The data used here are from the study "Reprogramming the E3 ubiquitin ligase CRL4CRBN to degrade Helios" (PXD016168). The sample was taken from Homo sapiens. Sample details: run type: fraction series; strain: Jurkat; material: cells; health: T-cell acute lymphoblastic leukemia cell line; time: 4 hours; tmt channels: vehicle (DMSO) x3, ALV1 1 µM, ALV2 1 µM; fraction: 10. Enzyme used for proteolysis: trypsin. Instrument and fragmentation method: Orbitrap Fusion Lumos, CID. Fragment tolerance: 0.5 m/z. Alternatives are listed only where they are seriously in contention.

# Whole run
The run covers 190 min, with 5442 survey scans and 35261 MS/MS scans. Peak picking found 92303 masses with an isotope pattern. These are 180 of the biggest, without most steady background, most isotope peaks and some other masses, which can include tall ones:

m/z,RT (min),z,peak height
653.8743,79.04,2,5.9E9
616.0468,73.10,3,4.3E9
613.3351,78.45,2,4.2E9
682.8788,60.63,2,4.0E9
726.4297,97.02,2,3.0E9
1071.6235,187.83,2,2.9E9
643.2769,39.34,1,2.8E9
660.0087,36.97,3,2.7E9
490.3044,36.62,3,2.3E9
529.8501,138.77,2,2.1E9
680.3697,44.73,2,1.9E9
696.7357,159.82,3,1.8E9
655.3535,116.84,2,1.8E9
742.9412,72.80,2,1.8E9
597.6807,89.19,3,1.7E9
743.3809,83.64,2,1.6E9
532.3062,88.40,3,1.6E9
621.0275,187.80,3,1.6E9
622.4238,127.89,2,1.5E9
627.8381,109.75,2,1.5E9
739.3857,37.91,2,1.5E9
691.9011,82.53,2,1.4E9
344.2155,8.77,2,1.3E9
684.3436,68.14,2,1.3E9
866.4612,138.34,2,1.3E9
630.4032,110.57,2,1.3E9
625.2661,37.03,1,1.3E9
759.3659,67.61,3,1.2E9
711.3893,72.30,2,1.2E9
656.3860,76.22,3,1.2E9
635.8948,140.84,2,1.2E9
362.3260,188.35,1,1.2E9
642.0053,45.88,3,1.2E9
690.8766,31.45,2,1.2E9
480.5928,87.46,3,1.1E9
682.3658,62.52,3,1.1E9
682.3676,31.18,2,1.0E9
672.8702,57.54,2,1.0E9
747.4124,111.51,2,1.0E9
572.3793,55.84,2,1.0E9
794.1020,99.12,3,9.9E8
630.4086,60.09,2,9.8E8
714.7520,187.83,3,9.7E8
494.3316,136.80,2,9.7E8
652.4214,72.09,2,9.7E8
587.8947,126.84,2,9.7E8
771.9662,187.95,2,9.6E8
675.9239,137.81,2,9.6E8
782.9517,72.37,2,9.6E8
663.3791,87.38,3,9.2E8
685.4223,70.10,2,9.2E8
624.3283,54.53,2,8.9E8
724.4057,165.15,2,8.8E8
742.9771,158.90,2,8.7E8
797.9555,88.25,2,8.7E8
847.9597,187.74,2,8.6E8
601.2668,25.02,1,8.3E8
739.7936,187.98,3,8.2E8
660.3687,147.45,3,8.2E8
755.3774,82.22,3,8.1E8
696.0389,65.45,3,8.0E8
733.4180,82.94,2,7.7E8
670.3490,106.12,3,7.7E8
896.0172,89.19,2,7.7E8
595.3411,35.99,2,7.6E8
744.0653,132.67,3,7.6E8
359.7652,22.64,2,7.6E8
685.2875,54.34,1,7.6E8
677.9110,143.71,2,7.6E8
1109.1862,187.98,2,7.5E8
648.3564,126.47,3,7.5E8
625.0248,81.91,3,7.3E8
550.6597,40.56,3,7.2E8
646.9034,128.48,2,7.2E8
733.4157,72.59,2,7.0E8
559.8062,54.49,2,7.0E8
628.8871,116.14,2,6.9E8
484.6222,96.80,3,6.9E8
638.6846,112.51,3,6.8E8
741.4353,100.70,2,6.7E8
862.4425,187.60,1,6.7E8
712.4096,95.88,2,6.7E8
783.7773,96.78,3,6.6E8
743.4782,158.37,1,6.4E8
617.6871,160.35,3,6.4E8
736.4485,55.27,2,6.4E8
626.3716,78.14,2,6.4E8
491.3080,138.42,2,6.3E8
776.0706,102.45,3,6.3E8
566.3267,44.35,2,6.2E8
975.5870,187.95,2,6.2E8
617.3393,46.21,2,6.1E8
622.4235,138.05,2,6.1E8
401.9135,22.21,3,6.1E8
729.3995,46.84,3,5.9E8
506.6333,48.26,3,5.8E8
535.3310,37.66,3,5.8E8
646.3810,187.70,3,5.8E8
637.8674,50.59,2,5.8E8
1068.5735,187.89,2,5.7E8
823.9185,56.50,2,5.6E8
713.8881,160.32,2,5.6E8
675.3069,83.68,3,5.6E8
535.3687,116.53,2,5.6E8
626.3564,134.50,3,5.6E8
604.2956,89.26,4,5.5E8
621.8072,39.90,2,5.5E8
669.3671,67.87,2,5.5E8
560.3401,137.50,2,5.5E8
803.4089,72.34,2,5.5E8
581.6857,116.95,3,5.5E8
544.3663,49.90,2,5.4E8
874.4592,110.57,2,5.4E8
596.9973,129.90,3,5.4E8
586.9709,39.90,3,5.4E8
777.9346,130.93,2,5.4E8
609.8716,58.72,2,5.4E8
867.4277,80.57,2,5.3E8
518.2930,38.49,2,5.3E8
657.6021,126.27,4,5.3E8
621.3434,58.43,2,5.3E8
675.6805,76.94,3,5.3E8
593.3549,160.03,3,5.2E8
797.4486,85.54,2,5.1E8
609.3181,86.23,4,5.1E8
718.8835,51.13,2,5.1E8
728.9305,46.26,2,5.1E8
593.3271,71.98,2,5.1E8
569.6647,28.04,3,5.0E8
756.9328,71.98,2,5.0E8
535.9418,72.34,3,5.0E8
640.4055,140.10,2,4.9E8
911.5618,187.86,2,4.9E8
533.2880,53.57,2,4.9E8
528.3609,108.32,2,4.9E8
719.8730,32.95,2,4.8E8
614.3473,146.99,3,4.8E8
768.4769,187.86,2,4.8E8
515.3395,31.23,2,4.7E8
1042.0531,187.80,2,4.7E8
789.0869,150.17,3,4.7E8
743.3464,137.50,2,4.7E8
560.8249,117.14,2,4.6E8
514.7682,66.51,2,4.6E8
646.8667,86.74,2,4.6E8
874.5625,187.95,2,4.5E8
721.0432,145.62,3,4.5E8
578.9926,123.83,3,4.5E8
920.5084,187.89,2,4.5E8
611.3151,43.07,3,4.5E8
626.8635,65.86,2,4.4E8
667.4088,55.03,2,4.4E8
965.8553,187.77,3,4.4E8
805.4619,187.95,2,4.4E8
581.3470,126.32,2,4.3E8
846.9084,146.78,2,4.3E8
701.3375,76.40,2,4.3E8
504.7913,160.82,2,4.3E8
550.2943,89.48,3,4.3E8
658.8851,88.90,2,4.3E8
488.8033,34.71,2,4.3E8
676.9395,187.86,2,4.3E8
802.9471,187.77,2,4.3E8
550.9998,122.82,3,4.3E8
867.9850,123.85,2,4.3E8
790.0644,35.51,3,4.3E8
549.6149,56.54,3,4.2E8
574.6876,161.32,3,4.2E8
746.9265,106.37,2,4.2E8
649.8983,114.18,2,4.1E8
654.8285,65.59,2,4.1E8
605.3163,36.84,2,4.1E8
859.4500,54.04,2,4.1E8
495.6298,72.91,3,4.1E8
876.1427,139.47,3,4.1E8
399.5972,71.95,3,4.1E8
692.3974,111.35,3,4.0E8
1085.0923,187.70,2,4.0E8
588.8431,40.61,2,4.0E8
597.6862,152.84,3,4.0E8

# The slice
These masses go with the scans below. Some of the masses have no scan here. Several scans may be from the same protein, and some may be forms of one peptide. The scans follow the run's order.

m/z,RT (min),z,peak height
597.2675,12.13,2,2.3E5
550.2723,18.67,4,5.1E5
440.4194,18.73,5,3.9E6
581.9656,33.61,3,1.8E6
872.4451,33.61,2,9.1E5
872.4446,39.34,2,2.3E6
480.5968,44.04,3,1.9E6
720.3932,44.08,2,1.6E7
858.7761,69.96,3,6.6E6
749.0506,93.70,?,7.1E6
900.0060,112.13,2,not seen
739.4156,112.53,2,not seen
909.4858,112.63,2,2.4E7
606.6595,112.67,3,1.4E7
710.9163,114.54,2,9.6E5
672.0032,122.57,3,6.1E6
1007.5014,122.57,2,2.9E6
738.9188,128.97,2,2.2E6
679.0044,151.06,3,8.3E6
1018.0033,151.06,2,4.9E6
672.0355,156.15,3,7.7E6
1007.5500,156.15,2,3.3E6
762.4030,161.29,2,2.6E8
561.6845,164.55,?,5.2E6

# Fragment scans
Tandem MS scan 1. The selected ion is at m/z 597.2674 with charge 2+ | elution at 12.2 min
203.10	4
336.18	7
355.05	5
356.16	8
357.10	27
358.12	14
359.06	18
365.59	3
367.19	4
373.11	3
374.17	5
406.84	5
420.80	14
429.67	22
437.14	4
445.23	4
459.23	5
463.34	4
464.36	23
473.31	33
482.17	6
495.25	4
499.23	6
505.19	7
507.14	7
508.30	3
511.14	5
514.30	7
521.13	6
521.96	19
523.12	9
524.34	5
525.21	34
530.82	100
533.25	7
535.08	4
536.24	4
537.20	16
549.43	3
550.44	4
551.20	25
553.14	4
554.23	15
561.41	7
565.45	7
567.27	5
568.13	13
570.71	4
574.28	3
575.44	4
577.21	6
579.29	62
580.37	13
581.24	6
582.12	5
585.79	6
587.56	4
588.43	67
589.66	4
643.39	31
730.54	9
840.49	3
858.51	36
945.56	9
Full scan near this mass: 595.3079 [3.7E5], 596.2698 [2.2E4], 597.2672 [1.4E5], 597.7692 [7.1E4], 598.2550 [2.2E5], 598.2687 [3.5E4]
First choice: [TMT6plex]-HFESQSDD - 0.99
Source protein: Caspase-7 (CASP7, P55210)
Marked peaks: 336.18 y(3), 464.36 y(4), 473.31 b(6) 2+, 514.30 b(2), 530.82 b(7) 2+, 533.25 y(5)-H2O, 551.20 y(5), 588.43 prec-H2O 2+, 643.39 b(3), 730.54 b(4), 840.49 b(5)-H2O, 858.51 b(5), 945.56 b(6)

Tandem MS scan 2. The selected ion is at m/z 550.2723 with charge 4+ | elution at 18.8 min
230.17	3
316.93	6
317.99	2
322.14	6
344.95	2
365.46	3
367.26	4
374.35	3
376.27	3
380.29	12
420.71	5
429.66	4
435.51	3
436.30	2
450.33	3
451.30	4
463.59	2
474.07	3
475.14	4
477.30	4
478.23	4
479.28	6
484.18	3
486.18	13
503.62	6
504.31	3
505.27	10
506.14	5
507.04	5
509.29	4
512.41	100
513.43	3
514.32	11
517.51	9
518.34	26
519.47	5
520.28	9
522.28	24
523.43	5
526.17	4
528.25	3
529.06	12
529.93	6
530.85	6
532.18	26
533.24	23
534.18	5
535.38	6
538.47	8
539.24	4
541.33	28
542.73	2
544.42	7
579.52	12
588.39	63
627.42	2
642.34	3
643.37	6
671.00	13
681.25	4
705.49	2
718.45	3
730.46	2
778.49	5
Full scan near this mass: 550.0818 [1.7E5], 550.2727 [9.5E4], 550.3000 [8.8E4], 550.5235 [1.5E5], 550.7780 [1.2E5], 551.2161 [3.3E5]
Relative to scan 1, the neutral mass is about 1004.54 Da heavier. The peaks in common include that scan's b(2), b(3) and b(4).
First choice: [TMT6plex]-HFESQSDDPHFHEK[TMT6plex] - 0.99
Source protein: Caspase-7 (CASP7, P55210)
Marked peaks: 367.26 b(1), 376.27 y(1), 380.29 y(7) 3+, 486.18 a(2), 505.27 y(2), 512.41 y(6) 2+, 514.32 b(2), 579.52 b(8)-H2O 2+, 588.39 b(8) 2+, 642.34 y(3), 643.37 b(3), 671.00 y(9) 2+, 730.46 b(4)

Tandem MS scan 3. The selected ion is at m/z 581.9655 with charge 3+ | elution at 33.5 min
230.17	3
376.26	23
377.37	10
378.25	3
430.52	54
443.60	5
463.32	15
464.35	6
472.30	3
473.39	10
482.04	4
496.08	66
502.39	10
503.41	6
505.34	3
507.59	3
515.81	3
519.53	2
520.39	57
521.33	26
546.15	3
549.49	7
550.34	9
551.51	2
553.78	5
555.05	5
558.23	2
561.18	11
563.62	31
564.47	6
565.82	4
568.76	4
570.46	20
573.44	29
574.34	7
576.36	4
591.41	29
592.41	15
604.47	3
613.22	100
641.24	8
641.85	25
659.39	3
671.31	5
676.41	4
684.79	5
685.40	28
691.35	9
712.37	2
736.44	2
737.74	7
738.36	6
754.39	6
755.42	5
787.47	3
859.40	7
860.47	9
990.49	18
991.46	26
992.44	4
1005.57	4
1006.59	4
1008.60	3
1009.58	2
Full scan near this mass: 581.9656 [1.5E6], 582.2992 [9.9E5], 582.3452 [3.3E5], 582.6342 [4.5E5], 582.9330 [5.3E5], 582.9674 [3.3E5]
First choice: [TMT6plex]-PEQQM[Oxidation]MYAGSK[TMT6plex] - 0.95
Source protein: Glia maturation factor gamma (GMFG, O60234) (or a close relative)
Marked peaks: 376.26 y(1), 430.52 b(5) 2+, 463.32 y(2), 464.35 y(2) isotope, 496.08 b(6) 2+, 502.39 y(3)-H2O, 520.39 y(3), 521.33 y(3) isotope, 573.44 y(4)-H2O, 591.41 y(4), 592.41 y(4) isotope, 613.22 b(8) 2+, 684.79 b(10) 2+, 712.37 b(4), 736.44 y(5)-H2O, 754.39 y(5), 859.40 b(5), 990.49 b(6)

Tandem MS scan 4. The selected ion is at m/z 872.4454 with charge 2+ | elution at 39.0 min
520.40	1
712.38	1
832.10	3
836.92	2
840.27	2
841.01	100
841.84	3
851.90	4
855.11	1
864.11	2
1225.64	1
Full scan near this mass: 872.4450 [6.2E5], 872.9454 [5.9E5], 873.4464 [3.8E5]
First choice: [TMT6plex]-PEQQMM[Oxidation]YAGSK[TMT6plex] - 0.30; alternatively [TMT6plex]-PEQQM[Oxidation]MYAGSK[TMT6plex] - 0.25; alternatively other - 0.45
Source protein: Glia maturation factor gamma (GMFG, O60234) (or a close relative), if the peptide is right
Marked peaks for the leading candidate: 520.40 y(3), 712.38 b(4)

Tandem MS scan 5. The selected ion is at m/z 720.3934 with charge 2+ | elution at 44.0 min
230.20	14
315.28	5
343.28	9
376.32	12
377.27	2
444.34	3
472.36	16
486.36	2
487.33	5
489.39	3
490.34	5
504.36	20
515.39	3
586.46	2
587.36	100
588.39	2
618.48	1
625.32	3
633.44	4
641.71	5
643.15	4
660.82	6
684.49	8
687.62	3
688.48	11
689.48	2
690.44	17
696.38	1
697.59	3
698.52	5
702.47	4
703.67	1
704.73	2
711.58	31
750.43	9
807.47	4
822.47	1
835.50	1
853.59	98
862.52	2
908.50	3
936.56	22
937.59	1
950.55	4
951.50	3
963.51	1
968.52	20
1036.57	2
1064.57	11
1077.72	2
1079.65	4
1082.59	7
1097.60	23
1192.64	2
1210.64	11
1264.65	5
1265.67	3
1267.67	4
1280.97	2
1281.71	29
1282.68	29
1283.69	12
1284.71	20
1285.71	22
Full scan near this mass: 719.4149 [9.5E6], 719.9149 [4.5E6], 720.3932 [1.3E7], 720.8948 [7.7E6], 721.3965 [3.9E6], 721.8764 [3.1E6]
First choice: [TMT6plex]-LEDYGEQK[TMT6plex] - 0.99
Source protein: DNA polymerase epsilon catalytic subunit A (POLE, Q07864)
Marked peaks: 315.28 a(1), 343.28 b(1), 376.32 y(1), 377.27 y(1) isotope, 444.34 a(2), 472.36 b(2), 486.36 y(2)-H2O, 487.33 y(2)-NH3, 504.36 y(2), 587.36 b(3), 588.39 b(3) isotope, 633.44 y(3), 690.44 y(4), 711.58 prec-H2O 2+, 750.43 b(4), 807.47 b(5), 835.50 y(5)-H2O, 853.59 y(5), 908.50 a(6), 936.56 b(6), 937.59 b(6) isotope, 950.55 y(6)-H2O, 968.52 y(6), 1064.57 b(7), 1079.65 y(7)-H2O, 1097.60 y(7)

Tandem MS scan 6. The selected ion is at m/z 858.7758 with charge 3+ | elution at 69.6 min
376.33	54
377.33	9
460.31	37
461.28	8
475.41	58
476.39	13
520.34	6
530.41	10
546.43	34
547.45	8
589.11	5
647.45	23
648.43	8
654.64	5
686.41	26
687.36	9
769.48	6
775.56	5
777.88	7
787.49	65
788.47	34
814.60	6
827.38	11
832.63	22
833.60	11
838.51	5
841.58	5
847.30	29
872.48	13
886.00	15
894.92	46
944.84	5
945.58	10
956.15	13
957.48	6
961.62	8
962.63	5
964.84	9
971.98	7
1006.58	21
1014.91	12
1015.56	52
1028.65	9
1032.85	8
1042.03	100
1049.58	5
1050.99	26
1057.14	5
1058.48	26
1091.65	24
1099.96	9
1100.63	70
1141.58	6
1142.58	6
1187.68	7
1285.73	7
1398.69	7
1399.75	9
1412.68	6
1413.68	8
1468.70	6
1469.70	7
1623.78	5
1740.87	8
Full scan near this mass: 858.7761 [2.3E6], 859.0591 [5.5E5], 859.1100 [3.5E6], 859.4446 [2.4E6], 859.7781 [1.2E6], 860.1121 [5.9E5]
First choice: [TMT6plex]-TEPETPGPSC[Carbamidomethyl]LSQEGQTAVK[TMT6plex] - 0.99
Source protein: YEATS domain-containing protein 2 (YEATS2, Q9ULM3)
Marked peaks: 376.33 y(1), 377.33 y(1) isotope, 460.31 b(2), 461.28 b(2) isotope, 475.41 y(2), 476.39 y(2) isotope, 546.43 y(3), 547.45 y(3) isotope, 589.11 y(9) 2+, 647.45 y(4), 648.43 y(4) isotope, 686.41 b(4), 687.36 b(4) isotope, 775.56 y(5), 787.49 b(5), 788.47 b(5) isotope, 814.60 y(6)-H2O, 832.63 y(6), 833.60 y(6) isotope, 894.92 y(15) 2+, 961.62 y(7), 962.63 y(7) isotope, 964.84 b(16) 2+, 1014.91 b(17) 2+, 1050.99 b(18) 2+, 1058.48 y(18) 2+, 1099.96 b(19) 2+, 1285.73 b(10), 1398.69 b(11)

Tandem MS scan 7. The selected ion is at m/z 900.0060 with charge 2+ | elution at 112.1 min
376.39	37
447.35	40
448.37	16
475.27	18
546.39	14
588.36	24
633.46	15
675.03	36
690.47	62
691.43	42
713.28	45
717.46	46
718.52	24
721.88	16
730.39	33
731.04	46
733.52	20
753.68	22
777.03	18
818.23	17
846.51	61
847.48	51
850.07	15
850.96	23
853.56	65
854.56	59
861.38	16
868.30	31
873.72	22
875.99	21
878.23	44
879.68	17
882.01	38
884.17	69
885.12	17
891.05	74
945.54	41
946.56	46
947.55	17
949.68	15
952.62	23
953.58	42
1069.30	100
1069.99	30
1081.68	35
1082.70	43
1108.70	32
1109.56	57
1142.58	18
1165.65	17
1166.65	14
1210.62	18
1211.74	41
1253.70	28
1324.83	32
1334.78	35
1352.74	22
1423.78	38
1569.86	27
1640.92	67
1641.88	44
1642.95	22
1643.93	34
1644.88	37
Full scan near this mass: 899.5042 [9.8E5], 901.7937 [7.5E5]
First choice: [TMT6plex]-GSTLEEVYGSVAK[TMT6plex] isolated at M+1 - 0.99
Source protein: DNA polymerase epsilon catalytic subunit A (POLE, Q07864)
Marked peaks: 376.39 y(1), 447.35 y(2) or a(3), 475.27 b(3), 546.39 y(3), 588.36 b(4), 633.46 y(4), 690.47 y(5), 713.28 y(11) 2+, 717.46 b(5), 718.52 b(5) isotope, 846.51 b(6), 853.56 y(6), 945.54 b(7), 952.62 y(7), 1081.68 y(8), 1108.70 b(8), 1165.65 b(9), 1166.65 b(9) isotope, 1210.62 y(9)

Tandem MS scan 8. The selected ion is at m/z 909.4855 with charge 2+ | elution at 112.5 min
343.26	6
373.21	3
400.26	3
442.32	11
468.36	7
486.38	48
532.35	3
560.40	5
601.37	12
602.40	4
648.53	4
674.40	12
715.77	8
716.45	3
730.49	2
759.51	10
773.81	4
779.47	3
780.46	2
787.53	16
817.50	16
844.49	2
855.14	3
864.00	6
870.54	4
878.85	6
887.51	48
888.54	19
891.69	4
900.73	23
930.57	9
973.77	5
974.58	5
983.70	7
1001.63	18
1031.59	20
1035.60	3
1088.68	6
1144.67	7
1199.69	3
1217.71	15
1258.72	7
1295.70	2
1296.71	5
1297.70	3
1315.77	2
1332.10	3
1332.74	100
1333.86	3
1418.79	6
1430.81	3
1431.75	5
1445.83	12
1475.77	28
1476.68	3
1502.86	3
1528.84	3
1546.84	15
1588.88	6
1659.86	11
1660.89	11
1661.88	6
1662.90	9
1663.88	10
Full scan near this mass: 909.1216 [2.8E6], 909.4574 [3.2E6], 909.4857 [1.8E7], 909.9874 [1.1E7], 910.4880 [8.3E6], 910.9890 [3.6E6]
First choice: [TMT6plex]-LGC[Carbamidomethyl]NITISEDITPR - 0.99
Source protein: AMSH-like protease (STAMBPL1, Q96FJ0)
Marked peaks: 343.26 b(1), 373.21 y(3), 468.36 y(4)-H2O, 486.38 y(4), 532.35 a(3), 560.40 b(3), 601.37 y(5), 602.40 y(5) isotope, 674.40 b(4), 730.49 y(6), 759.51 a(5), 787.53 b(5), 817.50 y(7), 870.54 b(6)-H2O, 888.54 b(6), 900.73 prec-H2O 2+, 930.57 y(8), 983.70 b(7)-H2O, 1001.63 b(7), 1031.59 y(9), 1088.68 b(8), 1144.67 y(10), 1199.69 b(9)-H2O, 1217.71 b(9), 1258.72 y(11), 1315.77 b(10)-NH3, 1332.74 b(10), 1333.86 b(10) isotope, 1418.79 y(12), 1445.83 b(11), 1475.77 y(13), 1476.68 y(13) isotope, 1528.84 b(12)-H2O, 1546.84 b(12)

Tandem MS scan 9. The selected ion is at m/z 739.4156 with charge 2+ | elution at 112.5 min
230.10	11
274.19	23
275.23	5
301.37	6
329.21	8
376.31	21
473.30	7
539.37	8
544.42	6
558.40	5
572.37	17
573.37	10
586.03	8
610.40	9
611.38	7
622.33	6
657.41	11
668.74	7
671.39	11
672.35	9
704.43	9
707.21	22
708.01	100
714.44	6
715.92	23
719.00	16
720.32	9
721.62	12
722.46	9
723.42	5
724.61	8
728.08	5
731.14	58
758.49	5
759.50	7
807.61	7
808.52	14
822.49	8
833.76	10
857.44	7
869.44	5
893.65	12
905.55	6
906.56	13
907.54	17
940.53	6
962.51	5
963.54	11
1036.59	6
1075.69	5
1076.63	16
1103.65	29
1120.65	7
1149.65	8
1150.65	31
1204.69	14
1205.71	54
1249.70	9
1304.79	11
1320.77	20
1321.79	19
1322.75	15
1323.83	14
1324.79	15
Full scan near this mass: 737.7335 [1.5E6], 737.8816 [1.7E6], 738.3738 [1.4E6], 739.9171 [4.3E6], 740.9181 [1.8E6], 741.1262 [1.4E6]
First choice: [TMT6plex]-VNEVSFGIEVR - 0.99
Source protein: Bridge-like lipid transfer protein family member 3A (BLTP3A, Q6BDS2)
Marked peaks: 274.19 y(2), 301.37 a(1), 329.21 b(1), 544.42 a(3), 572.37 b(3), 573.37 y(5), 671.39 b(4), 720.32 y(6), 758.49 b(5), 807.61 y(7), 905.55 b(6), 906.56 y(8), 962.51 b(7), 1075.69 b(8), 1149.65 y(10), 1204.69 b(9)

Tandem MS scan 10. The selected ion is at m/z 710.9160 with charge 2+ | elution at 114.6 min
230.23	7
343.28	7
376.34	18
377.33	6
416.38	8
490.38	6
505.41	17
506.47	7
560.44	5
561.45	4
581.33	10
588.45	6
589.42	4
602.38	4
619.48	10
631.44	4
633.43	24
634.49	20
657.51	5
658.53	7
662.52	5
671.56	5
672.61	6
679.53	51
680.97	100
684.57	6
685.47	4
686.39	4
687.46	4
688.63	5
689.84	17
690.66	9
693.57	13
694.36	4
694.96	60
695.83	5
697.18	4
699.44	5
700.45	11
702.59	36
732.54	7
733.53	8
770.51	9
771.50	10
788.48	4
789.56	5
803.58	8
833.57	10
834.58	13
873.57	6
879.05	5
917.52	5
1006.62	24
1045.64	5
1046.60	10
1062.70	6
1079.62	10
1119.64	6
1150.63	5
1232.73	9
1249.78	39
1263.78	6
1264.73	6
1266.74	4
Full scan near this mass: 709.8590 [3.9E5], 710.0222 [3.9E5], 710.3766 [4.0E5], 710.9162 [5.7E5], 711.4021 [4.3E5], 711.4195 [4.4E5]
First choice: FIVDLTVQEK[TMT6plex] - 0.99
Source protein: Eukaryotic translation elongation factor 1 epsilon-1 (EEF1E1, O43324)
Marked peaks: 343.28 b(3)-NH3, 376.34 y(1), 377.33 y(1) isotope, 505.41 y(2), 506.47 y(2) isotope, 560.44 a(5), 581.33 y(8) 2+, 588.45 b(5), 633.43 y(3), 671.56 b(6)-H2O, 732.54 y(4), 770.51 b(7)-H2O, 771.50 b(7)-NH3, 788.48 b(7), 833.57 y(5), 1045.64 b(9)

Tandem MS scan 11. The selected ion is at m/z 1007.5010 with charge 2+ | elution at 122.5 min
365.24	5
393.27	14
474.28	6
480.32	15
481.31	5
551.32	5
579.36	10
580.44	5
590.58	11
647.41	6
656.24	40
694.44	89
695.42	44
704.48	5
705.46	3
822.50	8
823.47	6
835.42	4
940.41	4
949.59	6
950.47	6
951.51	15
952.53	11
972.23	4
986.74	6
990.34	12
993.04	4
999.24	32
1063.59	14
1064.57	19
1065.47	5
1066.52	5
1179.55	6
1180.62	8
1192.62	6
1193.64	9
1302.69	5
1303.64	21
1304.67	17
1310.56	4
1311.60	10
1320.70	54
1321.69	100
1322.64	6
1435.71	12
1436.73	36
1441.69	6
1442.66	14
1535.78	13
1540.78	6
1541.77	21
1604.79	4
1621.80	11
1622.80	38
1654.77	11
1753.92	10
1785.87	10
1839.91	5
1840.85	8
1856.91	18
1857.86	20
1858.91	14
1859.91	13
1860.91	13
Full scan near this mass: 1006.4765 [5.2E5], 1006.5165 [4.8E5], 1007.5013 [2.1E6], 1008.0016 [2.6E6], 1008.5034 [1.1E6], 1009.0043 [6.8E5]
First choice: [TMT6plex]-YSVDQENNMMVLVSR - 0.99
Source protein: StAR-related lipid transfer protein 7, mitochondrial (STARD7, Q9NQZ5)
Marked peaks: 365.24 a(1), 393.27 b(1), 474.28 y(4), 480.32 b(2), 481.31 b(2) isotope, 551.32 a(3), 579.36 b(3), 580.44 b(3) isotope, 694.44 b(4), 695.42 b(4) isotope, 704.48 y(6), 822.50 b(5), 835.42 y(7), 949.59 y(8), 951.51 b(6), 952.53 b(6) isotope, 1063.59 y(9), 1179.55 b(8), 1192.62 y(10), 1302.69 y(11)-H2O, 1303.64 y(11)-NH3, 1304.67 y(11)-NH3 isotope, 1310.56 b(9), 1320.70 y(11), 1435.71 y(12), 1441.69 b(10), 1540.78 b(11), 1604.79 y(14)-NH3, 1621.80 y(14), 1839.91 b(14)

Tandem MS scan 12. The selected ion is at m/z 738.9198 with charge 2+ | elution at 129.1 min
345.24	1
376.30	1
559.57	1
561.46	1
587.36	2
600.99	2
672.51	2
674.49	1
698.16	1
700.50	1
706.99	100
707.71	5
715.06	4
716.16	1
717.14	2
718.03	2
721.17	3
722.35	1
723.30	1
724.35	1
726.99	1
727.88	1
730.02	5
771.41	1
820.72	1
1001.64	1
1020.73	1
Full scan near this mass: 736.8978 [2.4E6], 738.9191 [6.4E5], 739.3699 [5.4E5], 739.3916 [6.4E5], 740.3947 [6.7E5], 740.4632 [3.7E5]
First choice: [TMT6plex]-DLEIM[Oxidation]QILTR - 0.90
Source protein: Caspase-7 (CASP7, P55210)
Marked peaks: 730.02 prec-H2O 2+

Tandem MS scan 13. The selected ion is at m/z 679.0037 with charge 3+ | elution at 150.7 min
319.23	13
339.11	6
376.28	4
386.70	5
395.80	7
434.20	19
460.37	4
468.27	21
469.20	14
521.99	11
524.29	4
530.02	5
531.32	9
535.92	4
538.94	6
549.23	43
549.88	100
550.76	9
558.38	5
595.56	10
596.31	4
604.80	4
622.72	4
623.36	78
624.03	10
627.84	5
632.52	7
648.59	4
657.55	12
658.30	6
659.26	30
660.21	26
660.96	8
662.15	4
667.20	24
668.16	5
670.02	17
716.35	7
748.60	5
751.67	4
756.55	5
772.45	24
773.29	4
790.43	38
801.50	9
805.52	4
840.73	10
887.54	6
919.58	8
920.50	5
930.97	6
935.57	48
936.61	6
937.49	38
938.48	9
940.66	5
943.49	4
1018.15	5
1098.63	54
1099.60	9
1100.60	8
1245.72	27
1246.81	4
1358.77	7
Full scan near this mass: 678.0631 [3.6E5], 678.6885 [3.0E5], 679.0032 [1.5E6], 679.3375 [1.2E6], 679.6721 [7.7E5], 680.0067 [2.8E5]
First choice: [TMT6plex]-LGSAVDYYFIQDDGSR - 0.99
Source protein: DNA polymerase epsilon catalytic subunit A (POLE, Q07864)
Marked peaks: 319.23 y(3), 395.80 y(7) 2+, 434.20 y(4), 460.37 y(8)-H2O 2+, 468.27 b(7) 2+, 531.32 y(5)-H2O, 549.23 y(5), 549.88 b(8) 2+, 558.38 b(4), 623.36 b(9) 2+, 632.52 y(10) 2+, 657.55 b(5), 772.45 b(6), 773.29 b(6) isotope, 790.43 y(7), 801.50 b(12) 2+, 887.54 b(14) 2+, 930.97 b(15) 2+, 935.57 b(7), 936.61 b(7) isotope, 937.49 y(8), 938.48 y(8) isotope, 1098.63 b(8), 1099.60 b(8) isotope, 1245.72 b(9), 1246.81 b(9) isotope, 1358.77 b(10)

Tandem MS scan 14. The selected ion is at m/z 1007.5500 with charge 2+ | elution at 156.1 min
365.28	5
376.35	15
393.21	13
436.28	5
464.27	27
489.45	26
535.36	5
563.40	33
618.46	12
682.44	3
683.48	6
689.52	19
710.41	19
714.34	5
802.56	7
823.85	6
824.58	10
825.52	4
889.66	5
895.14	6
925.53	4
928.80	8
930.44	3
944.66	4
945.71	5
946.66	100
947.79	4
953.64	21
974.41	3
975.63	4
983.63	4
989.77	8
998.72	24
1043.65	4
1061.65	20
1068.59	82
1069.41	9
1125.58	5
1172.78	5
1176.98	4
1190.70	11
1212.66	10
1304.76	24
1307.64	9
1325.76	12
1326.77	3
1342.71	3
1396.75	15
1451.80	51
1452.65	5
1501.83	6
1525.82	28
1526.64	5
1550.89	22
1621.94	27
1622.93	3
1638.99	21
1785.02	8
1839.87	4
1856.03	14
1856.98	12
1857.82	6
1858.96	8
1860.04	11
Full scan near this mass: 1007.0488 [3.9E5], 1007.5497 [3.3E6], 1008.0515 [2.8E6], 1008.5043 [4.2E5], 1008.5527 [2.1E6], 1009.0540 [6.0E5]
First choice: [TMT6plex]-YAVFNEDGSLAELK[TMT6plex] - 0.99
Source protein: DNA polymerase epsilon catalytic subunit A (POLE, Q07864)
Marked peaks: 365.28 a(1), 376.35 y(1), 393.21 b(1), 436.28 a(2), 464.27 b(2), 489.45 y(2), 535.36 a(3), 563.40 b(3), 618.46 y(3), 682.44 a(4), 689.52 y(4), 710.41 b(4), 802.56 y(5), 824.58 b(5), 825.52 b(5) isotope, 889.66 y(6), 925.53 a(6), 946.66 y(7), 947.79 y(7) isotope, 953.64 b(6), 998.72 prec-H2O 2+, 1043.65 y(8)-H2O, 1061.65 y(8), 1068.59 b(7), 1069.41 b(7) isotope, 1125.58 b(8), 1172.78 y(9)-H2O, 1190.70 y(9), 1212.66 b(9), 1304.76 y(10), 1307.64 b(10)-H2O, 1325.76 b(10), 1326.77 b(10) isotope, 1396.75 b(11), 1451.80 y(11), 1452.65 y(11) isotope, 1525.82 b(12), 1526.64 b(12) isotope, 1550.89 y(12), 1621.94 y(13), 1622.93 y(13) isotope, 1638.99 b(13)

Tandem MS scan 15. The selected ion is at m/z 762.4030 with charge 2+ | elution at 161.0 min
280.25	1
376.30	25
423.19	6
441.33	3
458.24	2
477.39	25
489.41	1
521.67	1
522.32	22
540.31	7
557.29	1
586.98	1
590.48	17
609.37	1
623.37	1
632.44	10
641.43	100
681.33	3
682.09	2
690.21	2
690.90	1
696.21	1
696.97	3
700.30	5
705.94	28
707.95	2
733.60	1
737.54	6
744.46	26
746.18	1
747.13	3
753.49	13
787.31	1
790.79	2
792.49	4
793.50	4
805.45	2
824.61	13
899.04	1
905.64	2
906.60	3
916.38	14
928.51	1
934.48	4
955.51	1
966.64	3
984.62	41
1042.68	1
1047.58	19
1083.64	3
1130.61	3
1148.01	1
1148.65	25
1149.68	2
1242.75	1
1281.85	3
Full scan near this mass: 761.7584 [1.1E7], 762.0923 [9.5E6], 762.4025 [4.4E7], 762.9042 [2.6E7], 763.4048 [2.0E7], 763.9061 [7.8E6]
First choice: [Acetyl]-AEPTVC[Carbamidomethyl]SFLTK[TMT6plex] - 0.99
Source protein: Zinc finger CCCH-type antiviral protein 1-like (ZC3HAV1L, Q96H79)
Marked peaks: 376.30 y(1), 423.19 b(4)-H2O, 441.33 b(4), 477.39 y(2), 522.32 b(5)-H2O, 540.31 b(5), 590.48 y(3), 632.44 y(9)-H2O 2+, 641.43 y(9) 2+, 696.97 y(10)-H2O 2+, 700.30 b(6), 705.94 y(10) 2+, 737.54 y(4), 753.49 prec-H2O 2+, 824.61 y(5), 916.38 b(8)-H2O, 934.48 b(8), 966.64 y(6)-H2O, 984.62 y(6), 1047.58 b(9), 1083.64 y(7), 1130.61 b(10)-H2O, 1148.65 b(10), 1149.68 b(10) isotope, 1281.85 y(9)

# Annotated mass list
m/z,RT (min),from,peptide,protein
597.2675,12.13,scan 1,[TMT6plex]-HFESQSDD,CASP7
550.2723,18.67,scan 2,[TMT6plex]-HFESQSDDPHFHEK[TMT6plex],CASP7
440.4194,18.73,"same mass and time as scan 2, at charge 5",[TMT6plex]-HFESQSDDPHFHEK[TMT6plex],CASP7
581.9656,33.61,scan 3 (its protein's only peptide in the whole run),[TMT6plex]-PEQQM[Oxidation]MYAGSK[TMT6plex],GMFG (or a close relative) (rests on one peptide)
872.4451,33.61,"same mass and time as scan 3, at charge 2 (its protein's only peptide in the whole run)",[TMT6plex]-PEQQM[Oxidation]MYAGSK[TMT6plex],GMFG (or a close relative) (rests on one peptide)
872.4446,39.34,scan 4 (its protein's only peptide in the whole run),[TMT6plex]-PEQQMM[Oxidation]YAGSK[TMT6plex] (only a guess),"GMFG (or a close relative), if the peptide is right (rests on one peptide)"
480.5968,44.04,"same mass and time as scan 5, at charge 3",[TMT6plex]-LEDYGEQK[TMT6plex],POLE
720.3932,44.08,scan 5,[TMT6plex]-LEDYGEQK[TMT6plex],POLE
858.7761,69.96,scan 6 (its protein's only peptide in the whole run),[TMT6plex]-TEPETPGPSC[Carbamidomethyl]LSQEGQTAVK[TMT6plex],YEATS2 (rests on one peptide)
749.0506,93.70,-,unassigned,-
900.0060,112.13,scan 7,[TMT6plex]-GSTLEEVYGSVAK[TMT6plex] isolated at M+1,POLE
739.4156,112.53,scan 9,[TMT6plex]-VNEVSFGIEVR,BLTP3A
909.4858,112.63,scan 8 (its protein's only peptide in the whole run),[TMT6plex]-LGC[Carbamidomethyl]NITISEDITPR,STAMBPL1 (rests on one peptide)
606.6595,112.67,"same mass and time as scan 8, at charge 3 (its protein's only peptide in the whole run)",[TMT6plex]-LGC[Carbamidomethyl]NITISEDITPR,STAMBPL1 (rests on one peptide)
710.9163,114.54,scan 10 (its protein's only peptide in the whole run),FIVDLTVQEK[TMT6plex],EEF1E1 (rests on one peptide)
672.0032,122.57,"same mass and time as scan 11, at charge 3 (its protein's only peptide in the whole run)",[TMT6plex]-YSVDQENNMMVLVSR,STARD7 (rests on one peptide)
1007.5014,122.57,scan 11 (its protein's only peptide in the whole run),[TMT6plex]-YSVDQENNMMVLVSR,STARD7 (rests on one peptide)
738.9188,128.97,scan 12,[TMT6plex]-DLEIM[Oxidation]QILTR,CASP7
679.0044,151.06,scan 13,[TMT6plex]-LGSAVDYYFIQDDGSR,POLE
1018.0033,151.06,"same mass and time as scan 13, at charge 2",[TMT6plex]-LGSAVDYYFIQDDGSR,POLE
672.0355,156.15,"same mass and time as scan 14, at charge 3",[TMT6plex]-YAVFNEDGSLAELK[TMT6plex],POLE
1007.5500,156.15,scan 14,[TMT6plex]-YAVFNEDGSLAELK[TMT6plex],POLE
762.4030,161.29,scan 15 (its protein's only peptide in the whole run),[Acetyl]-AEPTVC[Carbamidomethyl]SFLTK[TMT6plex],ZC3HAV1L (rests on one peptide)
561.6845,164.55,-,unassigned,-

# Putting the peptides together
- Scans 1, 2 and 12: 3 peptides of Caspase-7 (CASP7, P55210). These scans cover residues 255-264 and 272-285 of its 303 residues.
- Scans 5, 7, 13 and 14: 4 peptides of DNA polymerase epsilon catalytic subunit A (POLE, Q07864). These scans cover residues 78-93, 956-969, 996-1008 and 1043-1050 of its 2286 residues.